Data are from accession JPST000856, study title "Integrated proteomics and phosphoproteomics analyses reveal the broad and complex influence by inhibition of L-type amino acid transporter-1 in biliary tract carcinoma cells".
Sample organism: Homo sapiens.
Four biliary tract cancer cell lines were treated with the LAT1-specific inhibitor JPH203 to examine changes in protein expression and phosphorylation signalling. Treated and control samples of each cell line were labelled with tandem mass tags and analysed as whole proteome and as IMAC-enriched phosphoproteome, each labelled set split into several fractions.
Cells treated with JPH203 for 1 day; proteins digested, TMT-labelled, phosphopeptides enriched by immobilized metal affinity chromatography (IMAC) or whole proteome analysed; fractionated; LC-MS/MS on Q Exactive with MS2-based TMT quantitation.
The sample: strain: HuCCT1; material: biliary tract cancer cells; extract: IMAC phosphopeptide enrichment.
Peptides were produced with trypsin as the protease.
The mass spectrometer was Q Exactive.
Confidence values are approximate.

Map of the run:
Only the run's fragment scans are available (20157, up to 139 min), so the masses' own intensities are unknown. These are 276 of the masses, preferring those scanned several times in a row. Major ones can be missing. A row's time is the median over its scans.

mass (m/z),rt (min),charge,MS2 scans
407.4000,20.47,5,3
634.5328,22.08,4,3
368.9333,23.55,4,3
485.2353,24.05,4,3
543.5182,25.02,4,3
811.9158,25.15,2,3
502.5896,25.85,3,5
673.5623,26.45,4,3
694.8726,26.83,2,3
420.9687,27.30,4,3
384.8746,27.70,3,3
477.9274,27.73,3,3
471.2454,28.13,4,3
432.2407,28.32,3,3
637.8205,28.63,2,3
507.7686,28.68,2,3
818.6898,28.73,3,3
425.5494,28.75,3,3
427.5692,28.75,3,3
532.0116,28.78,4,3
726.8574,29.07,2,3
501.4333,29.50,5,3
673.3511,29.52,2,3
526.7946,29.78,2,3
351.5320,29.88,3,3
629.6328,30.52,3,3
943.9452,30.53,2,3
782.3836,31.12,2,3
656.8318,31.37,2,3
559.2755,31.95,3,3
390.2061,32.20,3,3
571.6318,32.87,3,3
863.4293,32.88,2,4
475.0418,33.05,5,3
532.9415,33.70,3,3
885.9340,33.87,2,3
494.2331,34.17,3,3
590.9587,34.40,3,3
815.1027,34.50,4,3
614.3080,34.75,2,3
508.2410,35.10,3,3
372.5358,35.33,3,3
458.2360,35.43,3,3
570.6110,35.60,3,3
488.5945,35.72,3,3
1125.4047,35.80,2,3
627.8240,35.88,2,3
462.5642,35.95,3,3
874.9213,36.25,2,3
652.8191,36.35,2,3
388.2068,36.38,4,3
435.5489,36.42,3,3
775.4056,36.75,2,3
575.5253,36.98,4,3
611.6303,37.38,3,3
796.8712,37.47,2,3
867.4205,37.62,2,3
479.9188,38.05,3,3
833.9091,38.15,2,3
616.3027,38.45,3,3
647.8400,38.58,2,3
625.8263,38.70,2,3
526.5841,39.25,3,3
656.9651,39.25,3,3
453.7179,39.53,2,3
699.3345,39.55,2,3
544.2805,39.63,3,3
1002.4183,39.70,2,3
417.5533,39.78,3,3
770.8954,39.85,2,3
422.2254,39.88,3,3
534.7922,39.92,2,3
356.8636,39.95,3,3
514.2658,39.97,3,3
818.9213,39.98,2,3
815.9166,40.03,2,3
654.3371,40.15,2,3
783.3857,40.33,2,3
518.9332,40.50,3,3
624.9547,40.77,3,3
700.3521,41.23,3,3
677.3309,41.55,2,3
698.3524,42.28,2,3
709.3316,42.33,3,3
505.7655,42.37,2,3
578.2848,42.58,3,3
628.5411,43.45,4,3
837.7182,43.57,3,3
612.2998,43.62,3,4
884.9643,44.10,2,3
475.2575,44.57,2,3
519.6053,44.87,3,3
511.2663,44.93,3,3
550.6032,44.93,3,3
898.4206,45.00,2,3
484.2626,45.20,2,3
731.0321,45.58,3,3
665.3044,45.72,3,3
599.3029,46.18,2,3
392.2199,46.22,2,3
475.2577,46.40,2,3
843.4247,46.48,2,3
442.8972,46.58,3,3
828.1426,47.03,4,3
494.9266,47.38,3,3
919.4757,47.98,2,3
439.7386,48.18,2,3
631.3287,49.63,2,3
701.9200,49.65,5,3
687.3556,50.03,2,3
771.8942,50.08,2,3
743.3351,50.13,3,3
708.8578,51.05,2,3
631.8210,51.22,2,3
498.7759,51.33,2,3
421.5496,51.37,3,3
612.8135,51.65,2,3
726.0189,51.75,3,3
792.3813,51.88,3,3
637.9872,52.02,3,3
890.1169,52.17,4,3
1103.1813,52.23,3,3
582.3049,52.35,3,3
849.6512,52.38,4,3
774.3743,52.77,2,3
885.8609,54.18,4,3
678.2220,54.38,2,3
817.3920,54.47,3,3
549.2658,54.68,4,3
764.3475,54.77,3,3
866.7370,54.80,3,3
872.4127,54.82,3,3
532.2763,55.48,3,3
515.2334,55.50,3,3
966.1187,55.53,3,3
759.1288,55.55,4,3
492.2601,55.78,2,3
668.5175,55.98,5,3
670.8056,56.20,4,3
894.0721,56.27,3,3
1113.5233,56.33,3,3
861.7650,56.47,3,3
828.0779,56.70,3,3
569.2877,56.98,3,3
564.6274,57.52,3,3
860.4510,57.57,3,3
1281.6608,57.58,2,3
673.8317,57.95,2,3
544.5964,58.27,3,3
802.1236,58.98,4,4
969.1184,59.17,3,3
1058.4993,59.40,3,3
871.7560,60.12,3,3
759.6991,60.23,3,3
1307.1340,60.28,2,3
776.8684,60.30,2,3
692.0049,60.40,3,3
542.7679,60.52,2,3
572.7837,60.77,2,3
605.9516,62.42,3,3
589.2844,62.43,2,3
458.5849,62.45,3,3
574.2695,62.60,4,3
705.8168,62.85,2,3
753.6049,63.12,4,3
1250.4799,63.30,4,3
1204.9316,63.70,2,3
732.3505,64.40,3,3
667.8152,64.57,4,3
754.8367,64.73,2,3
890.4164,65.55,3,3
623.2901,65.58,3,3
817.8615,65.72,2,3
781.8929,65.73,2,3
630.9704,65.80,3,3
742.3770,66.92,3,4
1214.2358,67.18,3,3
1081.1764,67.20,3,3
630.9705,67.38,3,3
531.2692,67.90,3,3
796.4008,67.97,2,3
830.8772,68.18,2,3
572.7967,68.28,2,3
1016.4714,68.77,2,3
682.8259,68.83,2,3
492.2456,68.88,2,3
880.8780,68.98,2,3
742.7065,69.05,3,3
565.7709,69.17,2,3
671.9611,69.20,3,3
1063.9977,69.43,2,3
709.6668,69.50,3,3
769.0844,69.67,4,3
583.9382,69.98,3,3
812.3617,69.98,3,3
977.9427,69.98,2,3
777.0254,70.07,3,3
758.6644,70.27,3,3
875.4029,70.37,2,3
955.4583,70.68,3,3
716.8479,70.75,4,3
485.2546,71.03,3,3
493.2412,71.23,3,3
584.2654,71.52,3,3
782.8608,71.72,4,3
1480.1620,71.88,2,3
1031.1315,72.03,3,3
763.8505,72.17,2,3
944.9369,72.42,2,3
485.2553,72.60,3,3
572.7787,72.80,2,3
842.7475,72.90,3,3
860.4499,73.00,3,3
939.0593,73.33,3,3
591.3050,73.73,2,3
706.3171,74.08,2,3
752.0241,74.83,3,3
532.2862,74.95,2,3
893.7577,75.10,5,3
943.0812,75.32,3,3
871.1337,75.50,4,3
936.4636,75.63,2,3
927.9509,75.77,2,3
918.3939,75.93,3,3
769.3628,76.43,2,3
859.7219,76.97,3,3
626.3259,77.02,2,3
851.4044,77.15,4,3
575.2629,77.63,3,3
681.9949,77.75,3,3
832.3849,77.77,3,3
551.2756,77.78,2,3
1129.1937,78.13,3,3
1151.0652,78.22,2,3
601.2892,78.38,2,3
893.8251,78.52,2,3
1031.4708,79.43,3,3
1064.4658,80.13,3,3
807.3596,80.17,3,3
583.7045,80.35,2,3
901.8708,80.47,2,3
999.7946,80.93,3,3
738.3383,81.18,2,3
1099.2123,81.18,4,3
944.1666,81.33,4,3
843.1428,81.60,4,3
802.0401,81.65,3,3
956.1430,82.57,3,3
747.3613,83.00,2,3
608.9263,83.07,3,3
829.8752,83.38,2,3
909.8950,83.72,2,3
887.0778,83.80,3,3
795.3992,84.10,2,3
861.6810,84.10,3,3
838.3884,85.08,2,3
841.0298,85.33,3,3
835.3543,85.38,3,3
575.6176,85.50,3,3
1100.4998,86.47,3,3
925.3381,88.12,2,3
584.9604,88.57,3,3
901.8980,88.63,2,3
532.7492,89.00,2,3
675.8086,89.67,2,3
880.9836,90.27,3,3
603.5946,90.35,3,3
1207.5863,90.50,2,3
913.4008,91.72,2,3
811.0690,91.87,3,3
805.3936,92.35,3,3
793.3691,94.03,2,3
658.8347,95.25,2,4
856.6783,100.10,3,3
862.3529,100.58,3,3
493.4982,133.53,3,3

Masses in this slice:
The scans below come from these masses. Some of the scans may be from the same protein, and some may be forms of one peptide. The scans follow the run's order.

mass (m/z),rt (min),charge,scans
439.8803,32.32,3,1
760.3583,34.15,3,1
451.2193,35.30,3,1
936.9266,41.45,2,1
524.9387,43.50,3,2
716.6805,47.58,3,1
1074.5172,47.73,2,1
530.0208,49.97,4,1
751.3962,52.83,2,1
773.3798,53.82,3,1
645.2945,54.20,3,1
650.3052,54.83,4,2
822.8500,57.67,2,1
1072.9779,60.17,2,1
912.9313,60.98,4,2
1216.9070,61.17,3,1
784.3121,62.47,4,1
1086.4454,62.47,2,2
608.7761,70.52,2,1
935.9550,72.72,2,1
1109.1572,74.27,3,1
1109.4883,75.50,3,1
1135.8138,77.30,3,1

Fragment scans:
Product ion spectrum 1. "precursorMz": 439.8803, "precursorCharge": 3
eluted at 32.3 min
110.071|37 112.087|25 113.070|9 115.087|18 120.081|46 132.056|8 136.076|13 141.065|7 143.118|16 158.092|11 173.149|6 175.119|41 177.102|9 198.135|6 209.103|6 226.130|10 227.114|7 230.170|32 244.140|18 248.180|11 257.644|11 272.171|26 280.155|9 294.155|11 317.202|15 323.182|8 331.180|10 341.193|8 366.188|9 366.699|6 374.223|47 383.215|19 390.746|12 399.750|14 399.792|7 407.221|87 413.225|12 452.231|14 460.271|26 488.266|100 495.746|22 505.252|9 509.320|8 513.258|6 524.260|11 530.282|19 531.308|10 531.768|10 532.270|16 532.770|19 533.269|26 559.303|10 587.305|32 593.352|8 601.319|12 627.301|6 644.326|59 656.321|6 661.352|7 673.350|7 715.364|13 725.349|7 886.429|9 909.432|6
Putative IDs:
* (tmt)-SGNAGGFRS(ph)R (0.99)
Ions assigned:
immonium R-NH3: 112.087
immonium F: 120.081
y1-NH3+: 158.092
y1+: 175.119
whole tag: 230.170
y2-H3PO4+: 244.140
b1+: 317.202
y6-H3PO4++: 331.180
y7-H3PO4++: 366.699
b2+: 374.223
prec-H3PO4+++: 407.221
y9-H3PO4++: 452.231
a3+: 460.271
b3+: 488.266
a4+: 531.308
b4+: 559.303
b6-NH3+: 656.321
y6-H3PO4+: 661.352
b6+: 673.350

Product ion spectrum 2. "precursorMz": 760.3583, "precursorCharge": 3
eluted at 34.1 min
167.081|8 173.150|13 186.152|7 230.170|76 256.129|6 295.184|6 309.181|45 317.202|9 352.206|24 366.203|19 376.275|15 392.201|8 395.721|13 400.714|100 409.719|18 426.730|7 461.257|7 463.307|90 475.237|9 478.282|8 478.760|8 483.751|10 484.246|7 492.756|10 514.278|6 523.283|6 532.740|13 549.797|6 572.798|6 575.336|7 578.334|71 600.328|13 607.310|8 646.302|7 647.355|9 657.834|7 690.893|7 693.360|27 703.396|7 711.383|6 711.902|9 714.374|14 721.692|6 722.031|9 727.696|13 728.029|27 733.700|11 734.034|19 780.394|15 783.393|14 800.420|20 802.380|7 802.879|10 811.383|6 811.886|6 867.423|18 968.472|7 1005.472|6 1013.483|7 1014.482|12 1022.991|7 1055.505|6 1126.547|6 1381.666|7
Putative IDs:
* (tmt)-SSGRNS(ph)PSAASTSSNDSK(tmt) picked at isotope +1 (0.70)
* (tmt)-SSGRNSPSAASTSS(ph)N(deam)DSK(tmt) (0.15)
* (tmt)-SSGRNSPSAAS(ph)TSSNDSK(tmt) picked at isotope +1 (0.05)
* (tmt)-SSGRNSPS(ph)AASTSSNDSK(tmt) picked at isotope +1 (0.05)
Ions assigned, taking the likeliest candidate:
whole tag: 230.170
internal PSA: 256.129
b4++: 309.181
b1+: 317.202
b5++: 366.203
y1+: 376.275
b6-H3PO4++: 400.714
b3+: 461.257
y2+: 463.307
y7++: 484.246
b8-H3PO4++: 492.756
b8-H2O++: 532.740
y3+: 578.334
b4-NH3+: 600.328
b11-H3PO4++: 607.310
b12-H3PO4++: 657.834
b5-NH3+: 714.374
b6-H3PO4+: 800.420

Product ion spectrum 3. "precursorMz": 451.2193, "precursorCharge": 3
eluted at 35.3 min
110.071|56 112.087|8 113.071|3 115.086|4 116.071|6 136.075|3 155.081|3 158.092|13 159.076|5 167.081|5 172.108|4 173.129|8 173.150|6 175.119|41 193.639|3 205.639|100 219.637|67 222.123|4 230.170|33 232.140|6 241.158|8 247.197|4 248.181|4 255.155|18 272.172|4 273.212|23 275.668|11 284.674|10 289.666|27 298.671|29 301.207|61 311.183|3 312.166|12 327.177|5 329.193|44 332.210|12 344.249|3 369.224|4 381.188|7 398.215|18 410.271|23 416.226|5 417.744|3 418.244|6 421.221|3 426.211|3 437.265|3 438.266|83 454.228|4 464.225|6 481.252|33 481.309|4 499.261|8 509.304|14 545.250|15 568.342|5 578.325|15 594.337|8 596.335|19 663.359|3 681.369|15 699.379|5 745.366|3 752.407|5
Putative IDs:
* (tmt)-AHASLM(ox)S(ph)PGR (0.99)
Ions assigned:
immonium H: 110.071
immonium R-NH3: 112.087
internal PG: 155.081
y1-NH3+: 158.092
internal AS: 159.076
y1+: 175.119
b2++: 219.637
whole tag: 230.170
y2+: 232.140
b3++: 255.155
a1+: 273.212
b4-H2O++: 289.666
b4++: 298.671
b1+: 301.207
y3-H2O+: 311.183
y3-NH3+: 312.166
y3+: 329.193
y4-H3PO4+: 398.215
a2+: 410.271
b2+: 438.266
a3+: 481.309
b3+: 509.304
y5-H3PO4+: 545.250
a4+: 568.342
b4-H2O+: 578.325
b4+: 596.335
y7-H3PO4+: 745.366

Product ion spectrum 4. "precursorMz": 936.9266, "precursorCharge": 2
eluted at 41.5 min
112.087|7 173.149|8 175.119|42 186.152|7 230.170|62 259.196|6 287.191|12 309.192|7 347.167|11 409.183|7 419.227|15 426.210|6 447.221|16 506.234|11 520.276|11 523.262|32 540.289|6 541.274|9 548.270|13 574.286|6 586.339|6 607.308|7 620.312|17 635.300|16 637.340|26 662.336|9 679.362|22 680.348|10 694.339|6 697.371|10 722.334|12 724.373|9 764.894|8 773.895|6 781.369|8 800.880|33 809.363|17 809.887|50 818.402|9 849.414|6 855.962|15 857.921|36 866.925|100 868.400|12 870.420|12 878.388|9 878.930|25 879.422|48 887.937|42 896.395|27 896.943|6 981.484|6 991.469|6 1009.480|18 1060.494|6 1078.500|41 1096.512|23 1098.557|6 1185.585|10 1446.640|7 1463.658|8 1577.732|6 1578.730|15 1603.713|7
Putative IDs:
* (tmt)-GC(cam)TSSSSLS(ph)PPRGDR (0.99)
Ions assigned:
immonium R-NH3: 112.087
y1+: 175.119
whole tag: 230.170
a1+: 259.196
b1+: 287.191
y3+: 347.167
a2+: 419.227
internal PRGD: 426.210
b2+: 447.221
a3+: 520.276
internal PPRGD: 523.262
b3+: 548.270
a4+: 607.308
b4+: 635.300
y6-H2O+: 679.362
y6-NH3+: 680.348
a5+: 694.339
y6+: 697.371
b5+: 722.334
a6+: 781.369
b14-H3PO4++: 800.880
b6+: 809.363
a7+: 868.400
b7-H2O+: 878.388
prec-H3PO4++: 887.937
b7+: 896.395
a8+: 981.484
b8-H2O+: 991.469
b8+: 1009.480
b9-H3PO4+: 1078.500

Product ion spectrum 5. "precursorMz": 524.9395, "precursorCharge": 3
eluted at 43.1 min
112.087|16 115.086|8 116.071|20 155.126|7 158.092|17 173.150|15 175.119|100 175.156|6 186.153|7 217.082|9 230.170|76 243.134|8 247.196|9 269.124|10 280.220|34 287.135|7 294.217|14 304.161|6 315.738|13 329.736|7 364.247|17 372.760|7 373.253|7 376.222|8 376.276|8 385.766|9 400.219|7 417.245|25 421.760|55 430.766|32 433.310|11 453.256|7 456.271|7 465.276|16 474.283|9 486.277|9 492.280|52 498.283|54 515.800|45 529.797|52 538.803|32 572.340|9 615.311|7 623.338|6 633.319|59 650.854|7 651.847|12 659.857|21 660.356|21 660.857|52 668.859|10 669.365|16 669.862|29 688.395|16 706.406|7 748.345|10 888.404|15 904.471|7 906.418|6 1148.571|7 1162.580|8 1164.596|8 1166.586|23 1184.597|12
Putative IDs:
* (tmt)-K(tmt)AS(ph)DSELER (0.99)
Ions assigned:
immonium R-NH3: 112.087
y1-NH3+: 158.092
y1+: 175.119
whole tag: 230.170
y2-NH3+: 287.135
b1++: 294.217
y2+: 304.161
b2++: 329.736
b3-H3PO4++: 364.247
y3-NH3+: 400.219
y3+: 417.245
b4-H3PO4++: 421.760
b5-H3PO4++: 465.276
prec-H3PO4+++: 492.280
b6-H3PO4++: 529.797
y5-H2O+: 615.311
y5+: 633.319
b8-H3PO4++: 650.854
y6+: 748.345
y8-H3PO4+: 888.404

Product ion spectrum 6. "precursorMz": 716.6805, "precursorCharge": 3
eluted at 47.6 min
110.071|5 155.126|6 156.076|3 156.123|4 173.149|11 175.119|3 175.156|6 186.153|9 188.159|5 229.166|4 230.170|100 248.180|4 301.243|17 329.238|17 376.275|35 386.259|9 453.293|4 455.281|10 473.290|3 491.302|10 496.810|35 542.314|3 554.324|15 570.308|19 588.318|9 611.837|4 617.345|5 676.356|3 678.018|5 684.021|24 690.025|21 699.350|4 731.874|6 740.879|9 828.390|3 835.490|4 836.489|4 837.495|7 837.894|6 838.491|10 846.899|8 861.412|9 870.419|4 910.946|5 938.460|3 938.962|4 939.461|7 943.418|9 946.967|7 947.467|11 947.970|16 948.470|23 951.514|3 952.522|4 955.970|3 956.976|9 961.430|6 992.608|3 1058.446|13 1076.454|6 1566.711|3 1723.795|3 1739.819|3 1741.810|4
Putative IDs:
* (tmt)-VGS(ph)DEEDDSGK(tmt)DK(tmt) (0.99)
Ions assigned:
whole tag: 230.170
a1+: 301.243
b1+: 329.238
y1+: 376.275
b2+: 386.259
y4++: 453.293
b3-H3PO4+: 455.281
y2-H2O+: 473.290
y2+: 491.302
y5++: 496.810
y6++: 554.324
b4-H3PO4+: 570.308
y7++: 611.837
internal DSGK(tmt): 617.345
y8++: 676.356
prec-H3PO4+++: 684.021
b5-H3PO4+: 699.350
y9-H2O++: 731.874
y9++: 740.879
b6-H3PO4+: 828.390
b12-H3PO4++: 837.894
y12-H3PO4++: 861.412
b7-H3PO4+: 943.418
y5+: 992.608
b8-H3PO4+: 1058.446

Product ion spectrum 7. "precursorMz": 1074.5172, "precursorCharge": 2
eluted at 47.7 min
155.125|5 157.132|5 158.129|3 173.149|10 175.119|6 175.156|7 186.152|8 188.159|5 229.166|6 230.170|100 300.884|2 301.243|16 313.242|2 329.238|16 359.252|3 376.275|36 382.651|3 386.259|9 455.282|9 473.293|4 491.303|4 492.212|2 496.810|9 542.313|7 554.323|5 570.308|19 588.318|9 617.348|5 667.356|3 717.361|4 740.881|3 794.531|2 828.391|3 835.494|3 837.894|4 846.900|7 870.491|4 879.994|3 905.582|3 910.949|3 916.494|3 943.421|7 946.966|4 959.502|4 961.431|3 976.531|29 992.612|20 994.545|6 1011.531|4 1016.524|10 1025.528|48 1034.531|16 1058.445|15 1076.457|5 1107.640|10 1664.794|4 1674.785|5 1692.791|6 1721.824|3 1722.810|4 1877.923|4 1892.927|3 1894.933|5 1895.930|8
The same neutral mass as scan 6, at another charge and at about the same time. The peaks in common include that scan's b1+, b2+, y1+, y2+, y5+, y6++ and y9++.
Putative IDs:
* (tmt)-VGS(ph)DEEDDSGK(tmt)DK(tmt) (0.99)
Ions assigned:
whole tag: 230.170
a1+: 301.243
b1+: 329.238
y1-NH3+: 359.252
y1+: 376.275
b2+: 386.259
b3-H3PO4+: 455.282
y2-H2O+: 473.293
y2+: 491.303
y6++: 554.323
b4-H3PO4+: 570.308
internal DSGK(tmt): 617.348
y8-H2O++: 667.356
y9++: 740.881
b6-H3PO4+: 828.391
b12-H3PO4++: 837.894
y4+: 905.582
b7-H3PO4+: 943.421
y5+: 992.612
prec-H3PO4++: 1025.528
b8-H3PO4+: 1058.445
y6+: 1107.640
y11-H3PO4+: 1664.794
b12-H3PO4+: 1674.785
y12-H3PO4+: 1721.824

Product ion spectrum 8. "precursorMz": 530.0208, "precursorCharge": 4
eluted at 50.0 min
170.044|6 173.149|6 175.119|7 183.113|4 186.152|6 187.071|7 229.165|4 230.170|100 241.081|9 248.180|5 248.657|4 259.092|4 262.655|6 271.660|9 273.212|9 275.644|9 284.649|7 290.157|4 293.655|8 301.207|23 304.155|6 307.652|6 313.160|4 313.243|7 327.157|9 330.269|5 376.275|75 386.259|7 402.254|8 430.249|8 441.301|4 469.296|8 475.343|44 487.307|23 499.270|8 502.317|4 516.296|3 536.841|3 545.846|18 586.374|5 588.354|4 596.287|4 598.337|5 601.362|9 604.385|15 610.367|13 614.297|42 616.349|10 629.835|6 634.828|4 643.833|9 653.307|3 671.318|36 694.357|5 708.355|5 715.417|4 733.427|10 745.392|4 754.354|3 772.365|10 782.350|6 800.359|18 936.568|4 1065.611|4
Putative IDs:
* (tmt)-AES(ph)DGEEK(tmt)EEVK(tmt) (0.99)
Ions assigned:
internal GE: 187.071
whole tag: 230.170
internal EE-H2O: 241.081
internal EE: 259.092
a1+: 273.212
b1+: 301.207
y1+: 376.275
a2+: 402.254
b2+: 430.249
internal EK(tmt)-H2O: 469.296
y2+: 475.343
internal EK(tmt): 487.307
b3-H3PO4+: 499.270
y5-H2O++: 536.841
y5++: 545.846
y3-H2O+: 586.374
internal EEK(tmt)-H2O: 598.337
y6-H2O++: 601.362
y3+: 604.385
y6++: 610.367
b4-H3PO4+: 614.297
internal EEK(tmt): 616.349
b8-H3PO4++: 643.833
b5-H3PO4+: 671.318
b9-H3PO4++: 708.355
y4-H2O+: 715.417
y4+: 733.427
internal EEK(tmt)E: 745.392
b6-H3PO4+: 800.359

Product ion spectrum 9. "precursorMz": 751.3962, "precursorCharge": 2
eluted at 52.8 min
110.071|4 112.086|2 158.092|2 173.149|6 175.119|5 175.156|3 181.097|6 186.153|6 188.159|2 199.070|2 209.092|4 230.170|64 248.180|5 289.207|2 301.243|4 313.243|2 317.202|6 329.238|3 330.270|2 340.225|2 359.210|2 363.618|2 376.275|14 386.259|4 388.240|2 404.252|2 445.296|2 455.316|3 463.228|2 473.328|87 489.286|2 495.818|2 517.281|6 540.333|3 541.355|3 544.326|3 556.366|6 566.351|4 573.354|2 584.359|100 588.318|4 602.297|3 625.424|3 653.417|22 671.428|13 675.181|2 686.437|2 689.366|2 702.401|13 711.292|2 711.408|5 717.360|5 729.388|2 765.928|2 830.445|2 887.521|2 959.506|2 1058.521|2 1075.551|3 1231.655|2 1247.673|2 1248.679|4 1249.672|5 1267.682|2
Putative IDs:
* (tmt)-SAEAELQS(ph)K(tmt) picked at isotope +1 (0.90)
Ions assigned:
whole tag: 230.170
a1+: 289.207
b1+: 317.202
y1+: 376.275
b2+: 388.240
y2-H3PO4+: 445.296
a3+: 489.286
b3+: 517.281
y3-H3PO4+: 573.354
b4+: 588.318
y4-H3PO4+: 686.437
a5+: 689.366
b5+: 717.360
b6+: 830.445

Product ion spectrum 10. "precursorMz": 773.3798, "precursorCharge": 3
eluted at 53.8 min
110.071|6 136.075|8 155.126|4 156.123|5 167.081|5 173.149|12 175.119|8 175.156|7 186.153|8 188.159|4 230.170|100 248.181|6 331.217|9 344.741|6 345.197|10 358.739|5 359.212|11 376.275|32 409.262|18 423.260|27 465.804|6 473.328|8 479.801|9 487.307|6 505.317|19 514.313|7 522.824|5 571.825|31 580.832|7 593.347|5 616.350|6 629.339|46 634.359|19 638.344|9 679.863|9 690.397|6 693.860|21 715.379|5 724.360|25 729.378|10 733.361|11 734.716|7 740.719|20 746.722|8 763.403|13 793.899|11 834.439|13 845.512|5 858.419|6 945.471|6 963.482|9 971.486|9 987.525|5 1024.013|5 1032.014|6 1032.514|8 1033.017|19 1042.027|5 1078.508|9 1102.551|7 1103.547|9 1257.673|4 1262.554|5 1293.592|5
Putative IDs:
* (tmt)-EK(tmt)EIS(ph)DDEAEEEK(tmt) (0.99)
Ions assigned:
whole tag: 230.170
a1+: 331.217
b2++: 358.739
b1+: 359.212
y1+: 376.275
b3++: 423.260
b4++: 479.801
y2-H2O+: 487.307
y2+: 505.317
b5-H3PO4++: 514.313
b6-H3PO4++: 571.825
y3-H2O+: 616.350
b7-H3PO4++: 629.339
y3+: 634.359
b8-H3PO4++: 693.860
b9-H3PO4++: 729.378
prec-H3PO4+++: 740.719
y4+: 763.403
b10-H3PO4++: 793.899
y5+: 834.439
b3+: 845.512
b11-H3PO4++: 858.419
y6-H2O+: 945.471
y6+: 963.482
y7+: 1078.508
b7-H3PO4+: 1257.673
y9-H3PO4+: 1262.554

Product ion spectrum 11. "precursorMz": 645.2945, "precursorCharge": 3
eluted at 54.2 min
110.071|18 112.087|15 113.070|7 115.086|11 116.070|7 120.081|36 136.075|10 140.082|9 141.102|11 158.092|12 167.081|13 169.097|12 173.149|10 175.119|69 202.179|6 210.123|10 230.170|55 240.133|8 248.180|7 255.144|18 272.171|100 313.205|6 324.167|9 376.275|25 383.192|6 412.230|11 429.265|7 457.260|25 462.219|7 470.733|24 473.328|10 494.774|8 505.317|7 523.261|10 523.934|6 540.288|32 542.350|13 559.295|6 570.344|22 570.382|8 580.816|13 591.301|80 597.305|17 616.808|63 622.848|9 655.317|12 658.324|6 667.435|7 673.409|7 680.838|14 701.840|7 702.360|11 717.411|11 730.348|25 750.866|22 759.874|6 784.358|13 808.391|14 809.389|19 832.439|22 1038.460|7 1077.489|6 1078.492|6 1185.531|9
Putative IDs:
* (tmt)-M(ox)GSIFDREDQAS(ph)PR (0.99)
Ions assigned:
immonium R-NH3: 112.087
immonium F: 120.081
y1-NH3+: 158.092
y1+: 175.119
whole tag: 230.170
y2-NH3+: 255.144
y2+: 272.171
y4-H3PO4+: 412.230
b3-CH4SO+: 457.260
y8-H3PO4++: 470.733
y5-H3PO4+: 540.288
b4-CH4SO+: 570.344
b8++: 591.301
y6-H3PO4+: 655.317
y11-H3PO4++: 658.324
y12-H3PO4++: 701.840
b5-CH4SO+: 717.411
y13-H3PO4++: 730.348
y7-H3PO4+: 784.358
b6-CH4SO+: 832.439

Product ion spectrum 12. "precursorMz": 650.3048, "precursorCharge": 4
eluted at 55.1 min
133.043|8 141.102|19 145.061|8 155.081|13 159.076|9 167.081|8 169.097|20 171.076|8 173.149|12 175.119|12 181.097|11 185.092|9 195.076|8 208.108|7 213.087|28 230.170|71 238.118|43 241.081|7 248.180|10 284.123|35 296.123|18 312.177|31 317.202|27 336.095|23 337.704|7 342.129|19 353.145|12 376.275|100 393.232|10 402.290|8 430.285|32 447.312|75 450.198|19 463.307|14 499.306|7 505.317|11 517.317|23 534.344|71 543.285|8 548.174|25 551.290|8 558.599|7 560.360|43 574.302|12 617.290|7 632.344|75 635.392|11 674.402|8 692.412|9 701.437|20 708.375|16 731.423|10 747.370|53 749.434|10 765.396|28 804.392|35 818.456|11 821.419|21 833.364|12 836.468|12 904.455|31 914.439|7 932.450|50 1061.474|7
Putative IDs:
* (tmt)-SLSDN(deam)GQPGT(ph)PDPADSGGTSAK(tmt) (0.90)
Ions assigned:
internal PA-CO: 141.102
internal SG: 145.061
internal PG: 155.081
internal GT: 159.076
internal PA: 169.097
internal PD-CO: 185.092
internal PD: 213.087
whole tag: 230.170
internal DPA: 284.123
b1+: 317.202
internal PGT(ph): 336.095
y5-H2O++: 337.704
y1+: 376.275
a2+: 402.290
b2+: 430.285
y2+: 447.312
b3-H2O+: 499.306
b3+: 517.317
y3+: 534.344
internal PGT(ph)PD: 548.174
y10-H2O++: 551.290
b4+: 632.344
y4+: 635.392
y5-H2O+: 674.402
y5+: 692.412
y6-H2O+: 731.423
b5+: 747.370
y6+: 749.434
b6+: 804.392
y7-H2O+: 818.456
y7+: 836.468
a7+: 904.455
b7-H2O+: 914.439
b7+: 932.450

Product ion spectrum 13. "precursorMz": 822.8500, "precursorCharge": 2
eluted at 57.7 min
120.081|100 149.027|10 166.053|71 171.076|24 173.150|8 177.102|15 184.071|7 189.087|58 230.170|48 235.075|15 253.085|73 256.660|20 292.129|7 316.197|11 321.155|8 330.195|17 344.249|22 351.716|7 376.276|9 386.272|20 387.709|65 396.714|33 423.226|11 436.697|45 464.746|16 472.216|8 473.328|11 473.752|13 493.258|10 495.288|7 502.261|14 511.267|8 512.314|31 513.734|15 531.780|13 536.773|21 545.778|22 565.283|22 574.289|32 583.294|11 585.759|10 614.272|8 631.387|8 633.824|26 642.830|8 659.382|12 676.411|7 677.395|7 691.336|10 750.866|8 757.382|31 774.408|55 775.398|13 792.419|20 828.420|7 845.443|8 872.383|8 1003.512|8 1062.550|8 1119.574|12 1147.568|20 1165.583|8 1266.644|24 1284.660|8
Putative IDs:
* (tmt)-RGS(ph)FDATGSGFSM(ox) (0.99)
Ions assigned:
immonium F: 120.081
y1+: 166.053
y2-CH4SO+: 189.087
whole tag: 230.170
y2-H2O+: 235.075
y2+: 253.085
internal SGF: 292.129
b1+: 386.272
b6-H3PO4++: 423.226
b6++: 472.216
b7-H3PO4++: 473.752
b8-H3PO4++: 502.261
b3-H3PO4+: 512.314
b7-H2O++: 513.734
b9-H3PO4++: 545.778
b10-H3PO4++: 574.289
b9-H2O++: 585.759
b10-H2O++: 614.272
b4-H3PO4+: 659.382
b12-H3PO4++: 691.336
b5-H3PO4+: 774.408
b6-H3PO4+: 845.443
b5+: 872.383
b8-H3PO4+: 1003.512
b10-H3PO4+: 1147.568

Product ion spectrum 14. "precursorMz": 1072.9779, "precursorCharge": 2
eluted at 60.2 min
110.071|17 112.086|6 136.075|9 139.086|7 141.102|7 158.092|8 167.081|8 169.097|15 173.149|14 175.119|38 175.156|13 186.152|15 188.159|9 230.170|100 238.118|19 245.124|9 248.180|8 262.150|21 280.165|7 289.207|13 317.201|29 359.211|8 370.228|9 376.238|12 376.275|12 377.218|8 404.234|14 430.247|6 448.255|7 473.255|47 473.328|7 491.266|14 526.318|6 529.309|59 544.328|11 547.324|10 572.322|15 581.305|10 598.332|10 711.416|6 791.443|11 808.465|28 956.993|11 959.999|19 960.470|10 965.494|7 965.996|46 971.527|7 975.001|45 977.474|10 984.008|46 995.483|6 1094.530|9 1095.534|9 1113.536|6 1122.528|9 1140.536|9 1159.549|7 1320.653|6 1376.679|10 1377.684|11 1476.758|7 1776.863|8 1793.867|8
Putative IDs:
* (tmt)-SSS(ph)VGSSSSYPIS(ph)PAVSR picked at isotope +1 (0.35)
* (tmt)-SSSVGS(ph)SSSYPIS(ph)PAVSR picked at isotope +1 (0.30)
* (tmt)-SSSVGSS(ph)SSYPIS(ph)PAVSR picked at isotope +1 (0.10)
* (tmt)-SSSVGSSSS(ph)YPIS(ph)PAVSR picked at isotope +1 (0.10)
The site of the modification is ambiguous.
Ions assigned, taking the likeliest candidate:
immonium R-NH3: 112.086
immonium Y: 136.075
y1-NH3+: 158.092
y1+: 175.119
whole tag: 230.170
y2-NH3+: 245.124
y2+: 262.150
a1+: 289.207
b1+: 317.201
a2+: 376.238
b2+: 404.234
b3-H3PO4+: 473.255
y5+: 529.309
b4-H3PO4+: 572.322
y6-H3PO4+: 598.332
y7-H3PO4+: 711.416
y8-H3PO4+: 808.465
y9-H3PO4+: 971.527
b9-H3PO4+: 977.474
b10-H3PO4+: 1140.536
y14-H3PO4+: 1376.679
y14-H3PO4+ isotope: 1377.684

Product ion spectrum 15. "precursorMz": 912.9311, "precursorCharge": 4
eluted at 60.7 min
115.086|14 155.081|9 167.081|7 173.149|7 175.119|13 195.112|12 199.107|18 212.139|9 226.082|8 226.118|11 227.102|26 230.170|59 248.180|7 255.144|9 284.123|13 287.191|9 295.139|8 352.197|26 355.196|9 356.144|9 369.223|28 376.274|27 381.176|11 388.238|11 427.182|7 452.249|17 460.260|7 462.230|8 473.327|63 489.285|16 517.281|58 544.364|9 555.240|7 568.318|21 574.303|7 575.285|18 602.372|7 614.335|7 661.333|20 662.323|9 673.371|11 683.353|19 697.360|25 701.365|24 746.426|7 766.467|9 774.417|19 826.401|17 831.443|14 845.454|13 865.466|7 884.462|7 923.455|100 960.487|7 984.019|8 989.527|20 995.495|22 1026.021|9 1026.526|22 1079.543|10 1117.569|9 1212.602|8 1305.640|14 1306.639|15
Putative IDs:
* (tmt)-GTEPSPGGT(ph)PQPSRPVS(ph)PAGPPEGVPEEAQPPR (0.65)
* (tmt)-GTEPSPGGT(ph)PQPS(ph)RPVSPAGPPEGVPEEAQPPR (0.15)
The site of the modification is ambiguous.
Ions assigned, taking the likeliest candidate:
internal PG: 155.081
y1+: 175.119
internal PP: 195.112
internal EP-CO: 199.107
internal PQ: 226.118
internal EP: 227.102
whole tag: 230.170
y2-NH3+: 255.144
internal PEG: 284.123
b1+: 287.191
y3-NH3+: 352.197
internal PEE: 356.144
y3+: 369.223
internal GPPE: 381.176
b2+: 388.238
internal PEEA: 427.182
y8++: 462.230
a3+: 489.285
b3+: 517.281
internal PEEAQ: 555.240
y5+: 568.318
b4+: 614.335
a5+: 673.371
b5-H2O+: 683.353
y6+: 697.360
b5+: 701.365
y7+: 826.401
y8+: 923.455
b9-H3PO4+: 995.495
y10+: 1079.543
y12+: 1305.640
y12+ isotope: 1306.639

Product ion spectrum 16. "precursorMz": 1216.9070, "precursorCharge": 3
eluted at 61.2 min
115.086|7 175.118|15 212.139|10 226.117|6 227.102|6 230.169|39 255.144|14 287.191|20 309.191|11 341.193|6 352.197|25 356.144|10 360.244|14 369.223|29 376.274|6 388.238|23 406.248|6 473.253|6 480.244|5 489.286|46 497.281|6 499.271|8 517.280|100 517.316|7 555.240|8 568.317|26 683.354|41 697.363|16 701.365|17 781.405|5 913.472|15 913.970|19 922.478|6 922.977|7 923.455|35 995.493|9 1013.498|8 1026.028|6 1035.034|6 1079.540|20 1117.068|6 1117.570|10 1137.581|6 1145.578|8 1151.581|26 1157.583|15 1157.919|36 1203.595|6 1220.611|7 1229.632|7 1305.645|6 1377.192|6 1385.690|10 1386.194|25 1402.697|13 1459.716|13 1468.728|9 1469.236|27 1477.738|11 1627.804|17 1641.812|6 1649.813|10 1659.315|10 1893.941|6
Putative IDs:
* (tmt)-GTEPSPGGT(ph)PQPSRPVS(ph)PAGPPEGVPEEAQPPR (0.65)
* (tmt)-GTEPSPGGT(ph)PQPS(ph)RPVSPAGPPEGVPEEAQPPR (0.20)
* (tmt)-GTEPS(ph)PGGTPQPSRPVS(ph)PAGPPEGVPEEAQPPR (0.05)
The site of the modification is ambiguous.
Ions assigned, taking the likeliest candidate:
y1+: 175.118
internal PQ: 226.117
internal EP: 227.102
whole tag: 230.169
y2-NH3+: 255.144
b1+: 287.191
internal PSR: 341.193
y3-NH3+: 352.197
internal PEE: 356.144
a2+: 360.244
y3+: 369.223
b2+: 388.238
internal PPEGV: 480.244
a3+: 489.286
y4+: 497.281
b3-H2O+: 499.271
b3+: 517.280
internal PEEAQ: 555.240
y5+: 568.317
b5-H2O+: 683.354
y6+: 697.363
b5+: 701.365
y8+: 923.455
b9-H3PO4+: 995.493
y10+: 1079.540
y22-H3PO4++: 1117.068
y22-H3PO4++ isotope: 1117.570
b11-H3PO4+: 1220.611
y24-H3PO4++: 1229.632
y12+: 1305.645
y13+: 1402.697
y14+: 1459.716
y16+: 1627.804

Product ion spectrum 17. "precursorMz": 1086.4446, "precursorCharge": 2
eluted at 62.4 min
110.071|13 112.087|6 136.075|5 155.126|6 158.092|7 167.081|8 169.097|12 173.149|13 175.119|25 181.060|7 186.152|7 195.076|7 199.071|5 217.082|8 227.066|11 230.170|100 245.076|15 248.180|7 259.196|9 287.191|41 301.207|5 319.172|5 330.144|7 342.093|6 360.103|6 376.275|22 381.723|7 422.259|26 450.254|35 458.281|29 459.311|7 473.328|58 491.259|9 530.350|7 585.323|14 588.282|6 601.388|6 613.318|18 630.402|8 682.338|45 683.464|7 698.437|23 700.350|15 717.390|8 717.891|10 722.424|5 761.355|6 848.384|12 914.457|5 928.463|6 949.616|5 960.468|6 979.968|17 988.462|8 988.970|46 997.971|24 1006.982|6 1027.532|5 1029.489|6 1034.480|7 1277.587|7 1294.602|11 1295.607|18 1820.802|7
Putative IDs:
* (tmt)-GYYSPYS(ph)VSGSGS(ph)TAGSR (0.25)
* (tmt)-GYYSPYS(ph)VSGS(ph)GSTAGSR (0.20)
* (tmt)-GYYS(ph)PYSVSGSGS(ph)TAGSR (0.15)
* (tmt)-GYYS(ph)PYSVSGS(ph)GSTAGSR (0.15)
The site of the modification is ambiguous.
Ions assigned, taking the likeliest candidate:
immonium R-NH3: 112.087
immonium Y: 136.075
y1-NH3+: 158.092
y1+: 175.119
whole tag: 230.170
a1+: 259.196
b1+: 287.191
y3+: 319.172
a2+: 422.259
b2+: 450.254
y5+: 491.259
a3+: 585.323
b3+: 613.318
b4-H2O+: 682.338
b4+: 700.350
y9-H3PO4+: 761.355
y10-H3PO4+: 848.384
b6+: 960.468
b7-H3PO4+: 1029.489

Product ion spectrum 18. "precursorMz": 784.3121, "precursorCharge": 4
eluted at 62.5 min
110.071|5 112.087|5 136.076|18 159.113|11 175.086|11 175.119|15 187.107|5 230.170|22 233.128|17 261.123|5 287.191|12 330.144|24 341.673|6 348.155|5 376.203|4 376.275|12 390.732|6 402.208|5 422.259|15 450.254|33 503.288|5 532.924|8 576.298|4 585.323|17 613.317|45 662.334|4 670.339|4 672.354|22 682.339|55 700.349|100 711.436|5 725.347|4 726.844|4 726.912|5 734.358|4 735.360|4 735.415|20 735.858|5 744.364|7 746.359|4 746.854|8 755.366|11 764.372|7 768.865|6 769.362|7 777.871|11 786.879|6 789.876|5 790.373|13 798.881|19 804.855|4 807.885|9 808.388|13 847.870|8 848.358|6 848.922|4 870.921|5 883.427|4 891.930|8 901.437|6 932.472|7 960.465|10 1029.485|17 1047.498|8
Putative IDs:
* (tmt)-GYYSPYSVS(ph)GS(ph)GS(ph)TAGSRTGSRTGS(ph)R (0.25)
* (tmt)-GYYSPYSVS(ph)GS(ph)GS(ph)TAGSRTGSRT(ph)GSR (0.15)
* (tmt)-GYYSPYSVS(ph)GS(ph)GS(ph)TAGSRTGS(ph)RTGSR (0.10)
* (tmt)-GYYSPYSVS(ph)GS(ph)GS(ph)TAGSRT(ph)GSRTGSR (0.10)
The site of the modification is ambiguous.
Ions assigned, taking the likeliest candidate:
immonium R-NH3: 112.087
immonium Y: 136.076
internal SV-CO: 159.113
y1+: 175.119
internal SV: 187.107
whole tag: 230.170
internal PY-CO: 233.128
internal PY: 261.123
b1+: 287.191
internal YSP-H2O: 330.144
internal YSP: 348.155
y4-H3PO4+: 402.208
a2+: 422.259
b2+: 450.254
a3+: 585.323
b3+: 613.317
a4+: 672.354
b4-H2O+: 682.339
b4+: 700.349
a6+: 932.472
b6+: 960.465
b7-H2O+: 1029.485
b7+: 1047.498

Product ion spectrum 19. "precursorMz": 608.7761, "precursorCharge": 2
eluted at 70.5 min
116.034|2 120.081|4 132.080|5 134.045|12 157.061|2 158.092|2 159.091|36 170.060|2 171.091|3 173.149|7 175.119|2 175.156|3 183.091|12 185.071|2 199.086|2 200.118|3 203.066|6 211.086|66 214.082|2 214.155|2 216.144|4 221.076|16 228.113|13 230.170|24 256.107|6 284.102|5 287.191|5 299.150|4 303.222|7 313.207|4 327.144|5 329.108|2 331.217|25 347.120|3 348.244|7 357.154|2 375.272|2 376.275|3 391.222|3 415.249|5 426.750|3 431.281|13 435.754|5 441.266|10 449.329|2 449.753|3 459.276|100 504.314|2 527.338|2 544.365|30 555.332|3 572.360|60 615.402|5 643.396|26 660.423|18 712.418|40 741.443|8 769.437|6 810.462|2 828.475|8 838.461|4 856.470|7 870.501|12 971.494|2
Putative IDs:
* (tmt)-TQLAS(ph)WSD (0.99)
Ions assigned:
y1-H2O+: 116.034
y1+: 134.045
immonium W: 159.091
y2-H2O+: 203.066
y2+: 221.076
whole tag: 230.170
a1+: 303.222
b1+: 331.217
a2+: 431.281
b2-H2O+: 441.266
b2+: 459.276
a3+: 544.365
b3-NH3+: 555.332
b3+: 572.360
a4+: 615.402
b4+: 643.396
b5-H3PO4+: 712.418

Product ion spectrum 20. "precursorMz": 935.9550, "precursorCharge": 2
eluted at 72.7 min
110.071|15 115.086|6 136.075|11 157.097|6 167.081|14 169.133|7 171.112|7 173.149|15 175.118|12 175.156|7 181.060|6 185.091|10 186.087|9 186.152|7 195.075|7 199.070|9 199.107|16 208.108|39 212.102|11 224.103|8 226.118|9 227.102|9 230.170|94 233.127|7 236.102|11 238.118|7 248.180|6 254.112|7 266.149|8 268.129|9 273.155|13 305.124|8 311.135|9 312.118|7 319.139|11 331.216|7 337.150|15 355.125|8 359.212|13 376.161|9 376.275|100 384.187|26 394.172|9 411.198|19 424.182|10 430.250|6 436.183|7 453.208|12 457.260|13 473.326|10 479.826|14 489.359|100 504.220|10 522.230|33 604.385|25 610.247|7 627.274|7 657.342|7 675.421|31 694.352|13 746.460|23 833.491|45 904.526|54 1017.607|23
Putative IDs:
* (ac)-SSSS(ph)PTGQIASAADIK(tmt) (0.60)
* (ac)-SS(ph)SSPTGQIASAADIK(tmt) (0.10)
* (ac)-S(ph)SSSPTGQIASAADIK(tmt) (0.10)
* (ac)-SSSSPT(ph)GQIASAADIK(tmt) (0.10)
The site of the modification is ambiguous.
Ions assigned, taking the likeliest candidate:
b2-H2O+: 199.070
whole tag: 230.170
y1+: 376.275
internal PTGQ: 384.187
y2+: 489.359
y3+: 604.385
y4+: 675.421
y5+: 746.460
y6+: 833.491
y7+: 904.526
y8+: 1017.607

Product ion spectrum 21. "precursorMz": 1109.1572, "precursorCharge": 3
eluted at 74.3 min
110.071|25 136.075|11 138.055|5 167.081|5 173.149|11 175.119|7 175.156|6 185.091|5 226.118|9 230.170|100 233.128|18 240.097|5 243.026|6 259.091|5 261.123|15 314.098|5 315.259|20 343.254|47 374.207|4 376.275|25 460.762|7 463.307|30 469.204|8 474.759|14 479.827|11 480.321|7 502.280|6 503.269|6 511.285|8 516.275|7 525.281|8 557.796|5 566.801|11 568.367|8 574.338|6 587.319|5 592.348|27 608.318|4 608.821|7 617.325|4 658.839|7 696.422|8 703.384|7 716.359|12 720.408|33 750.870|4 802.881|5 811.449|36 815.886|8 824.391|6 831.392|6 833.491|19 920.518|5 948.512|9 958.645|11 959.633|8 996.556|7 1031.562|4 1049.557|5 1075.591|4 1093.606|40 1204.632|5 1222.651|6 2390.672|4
Putative IDs:
* (tmt)-LPQQDHTT(ph)TTDS(ph)EMEEPYLQESK(tmt) (0.50)
* (tmt)-LPQQDHTT(ph)TT(ph)DSEMEEPYLQESK(tmt) (0.30)
* (tmt)-LPQQDHTTT(ph)TDS(ph)EMEEPYLQESK(tmt) (0.05)
The site of the modification is ambiguous.
Ions assigned, taking the likeliest candidate:
immonium H: 110.071
immonium Y: 136.075
internal PQ: 226.118
whole tag: 230.170
internal PY-CO: 233.128
internal EE: 259.091
internal PY: 261.123
a1+: 315.259
b1+: 343.254
internal PYL: 374.207
y1+: 376.275
y2+: 463.307
internal PQQD: 469.204
b6++: 474.759
b7-H2O++: 516.275
b7++: 525.281
b8-H3PO4++: 566.801
b3+: 568.367
y3-H2O+: 574.338
y3+: 592.348
b9-H3PO4++: 617.325
b4+: 696.422
y4-NH3+: 703.384
y4+: 720.408
b5+: 811.449
y5+: 833.491
a6+: 920.518
b6+: 948.512
y6+: 996.556
b7+: 1049.557
y7-H2O+: 1075.591
y7+: 1093.606
y8-H2O+: 1204.632
y8+: 1222.651

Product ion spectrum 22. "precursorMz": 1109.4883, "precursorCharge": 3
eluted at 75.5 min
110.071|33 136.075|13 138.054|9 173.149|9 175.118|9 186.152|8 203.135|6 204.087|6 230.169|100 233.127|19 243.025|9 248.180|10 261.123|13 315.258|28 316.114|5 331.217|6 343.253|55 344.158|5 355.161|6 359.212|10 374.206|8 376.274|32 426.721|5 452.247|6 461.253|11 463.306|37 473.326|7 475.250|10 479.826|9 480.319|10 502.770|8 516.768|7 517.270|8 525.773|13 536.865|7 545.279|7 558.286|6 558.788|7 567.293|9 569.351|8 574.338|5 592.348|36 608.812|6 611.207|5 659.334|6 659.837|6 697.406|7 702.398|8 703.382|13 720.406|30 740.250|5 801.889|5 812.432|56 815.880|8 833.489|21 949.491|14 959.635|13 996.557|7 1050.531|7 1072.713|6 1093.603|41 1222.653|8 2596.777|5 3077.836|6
Putative IDs:
* (tmt)-LPQ(deam)QDHT(ph)T(ph)TTDSEMEEPYLQESK(tmt) (0.85)
Ions assigned:
immonium H: 110.071
immonium Y: 136.075
whole tag: 230.169
internal PY-CO: 233.127
internal PY: 261.123
a1+: 315.258
b1+: 343.253
internal PQ(deam)Q: 355.161
internal PYL: 374.206
y1+: 376.274
y2+: 463.306
b6++: 475.250
b7-H3PO4++: 516.768
b7-H3PO4++ isotope: 517.270
b3+: 569.351
y3-H2O+: 574.338
y3+: 592.348
b4+: 697.406
y4-H2O+: 702.398
y4-NH3+: 703.382
y4+: 720.406
b5+: 812.432
y5+: 833.489
b6+: 949.491
y6+: 996.557
y7+: 1093.603
y8+: 1222.653

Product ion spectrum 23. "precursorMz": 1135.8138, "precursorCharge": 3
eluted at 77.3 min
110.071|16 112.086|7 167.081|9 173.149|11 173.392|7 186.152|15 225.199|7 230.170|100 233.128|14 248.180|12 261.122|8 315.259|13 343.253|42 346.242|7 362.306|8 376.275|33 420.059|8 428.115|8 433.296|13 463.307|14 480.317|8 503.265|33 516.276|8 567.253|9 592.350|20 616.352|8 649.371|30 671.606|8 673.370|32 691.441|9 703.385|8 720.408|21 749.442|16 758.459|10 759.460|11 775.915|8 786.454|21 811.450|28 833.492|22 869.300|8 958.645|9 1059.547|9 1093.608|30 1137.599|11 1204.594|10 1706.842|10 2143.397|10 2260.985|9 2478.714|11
Putative IDs:
* (tmt)-LPQQDHT(ph)TTT(ph)DS(ph)EMEEPYLQESK(tmt) (0.15)
* (tmt)-LPQQDHT(ph)TT(ph)TDS(ph)EMEEPYLQESK(tmt) (0.15)
* (tmt)-LPQQDHT(ph)T(ph)TTDS(ph)EMEEPYLQESK(tmt) (0.15)
* (tmt)-LPQQDHT(ph)TT(ph)T(ph)DSEMEEPYLQESK(tmt) (0.10)
The site of the modification is ambiguous.
Ions assigned, taking the likeliest candidate:
immonium H: 110.071
whole tag: 230.170
a1+: 315.259
b1+: 343.253
y1+: 376.275
y2+: 463.307
b7-H3PO4++: 516.276
y3+: 592.350
y4-NH3+: 703.385
y4+: 720.408
b5+: 811.450
y5+: 833.492
y7+: 1093.608

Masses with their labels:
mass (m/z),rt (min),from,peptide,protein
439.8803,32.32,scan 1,(tmt)-SGNAGGFRS(ph)R,PLEC
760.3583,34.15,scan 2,(tmt)-SSGRNS(ph)PSAASTSSNDSK(tmt) picked at isotope +1 (modification uncertain),RERE
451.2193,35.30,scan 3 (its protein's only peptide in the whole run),(tmt)-AHASLM(ox)S(ph)PGR,NPAT (rests on one peptide)
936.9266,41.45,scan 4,(tmt)-GC(cam)TSSSSLS(ph)PPRGDR,RNPC3
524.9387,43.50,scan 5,(tmt)-K(tmt)AS(ph)DSELER,PLEC
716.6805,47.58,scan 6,(tmt)-VGS(ph)DEEDDSGK(tmt)DK(tmt),HSP90AB1 (or a close relative)
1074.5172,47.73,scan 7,(tmt)-VGS(ph)DEEDDSGK(tmt)DK(tmt),HSP90AB1 (or a close relative)
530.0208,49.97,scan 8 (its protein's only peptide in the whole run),(tmt)-AES(ph)DGEEK(tmt)EEVK(tmt),UTP20 (rests on one peptide)
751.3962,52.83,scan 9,(tmt)-SAEAELQS(ph)K(tmt) picked at isotope +1,PLEC
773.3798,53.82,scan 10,(tmt)-EK(tmt)EIS(ph)DDEAEEEK(tmt),HSP90AB1
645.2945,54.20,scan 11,(tmt)-M(ox)GSIFDREDQAS(ph)PR,SMTN
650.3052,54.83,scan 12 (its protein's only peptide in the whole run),(tmt)-SLSDN(deam)GQPGT(ph)PDPADSGGTSAK(tmt),UTP20 (rests on one peptide)
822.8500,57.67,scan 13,(tmt)-RGS(ph)FDATGSGFSM(ox),PLEC
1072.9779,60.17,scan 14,(tmt)-SSS(ph)VGSSSSYPIS(ph)PAVSR picked at isotope +1 (site uncertain),PLEC
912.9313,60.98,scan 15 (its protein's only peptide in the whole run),(tmt)-GTEPSPGGT(ph)PQPSRPVS(ph)PAGPPEGVPEEAQPPR (uncertain),"BCL7C, if the peptide is right (rests on one peptide)"
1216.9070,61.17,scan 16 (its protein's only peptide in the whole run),(tmt)-GTEPSPGGT(ph)PQPSRPVS(ph)PAGPPEGVPEEAQPPR (site uncertain),BCL7C (rests on one peptide)
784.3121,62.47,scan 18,(tmt)-GYYSPYSVS(ph)GS(ph)GS(ph)TAGSRTGSRTGS(ph)R (only a guess),"PLEC, if the peptide is right"
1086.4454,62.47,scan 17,(tmt)-GYYSPYS(ph)VSGSGS(ph)TAGSR (only a guess),"PLEC, if the peptide is right"
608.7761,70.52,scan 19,(tmt)-TQLAS(ph)WSD,PLEC
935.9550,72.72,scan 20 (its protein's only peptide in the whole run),(ac)-SSSS(ph)PTGQIASAADIK(tmt) (site uncertain),SIX4 (rests on one peptide)
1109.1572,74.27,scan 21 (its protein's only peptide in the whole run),(tmt)-LPQQDHTT(ph)TTDS(ph)EMEEPYLQESK(tmt) (site uncertain),PHC2 (rests on one peptide)
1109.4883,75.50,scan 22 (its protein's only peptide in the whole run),(tmt)-LPQ(deam)QDHT(ph)T(ph)TTDSEMEEPYLQESK(tmt),PHC2 (rests on one peptide)
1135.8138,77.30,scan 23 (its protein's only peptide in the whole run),(tmt)-LPQQDHT(ph)TTT(ph)DS(ph)EMEEPYLQESK(tmt) (only a guess),"PHC2, if the peptide is right (rests on one peptide)"

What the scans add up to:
- Scans 1, 5, 9, 13, 14 and 19: 6 peptides of Plectin (PLEC, Q15149). These scans cover residues 1710-1718, 2037-2045, 4374-4409 and 4640-4652 of its 4684 residues. Scans 17 and 18 may belong here too.
- Scans 6, 7 and 10: 2 peptides of Heat shock protein HSP 90-beta (HSP90AB1, P08238). These scans cover residues 222-234 and 253-265 of its 724 residues. 1 of the peptides could also come from a close relative.
- Scans 8 and 12: 2 peptides of Small subunit processome component 20 homolog (UTP20, O75691). These scans cover residues 1732-1753 and 2599-2610 of its 2785 residues.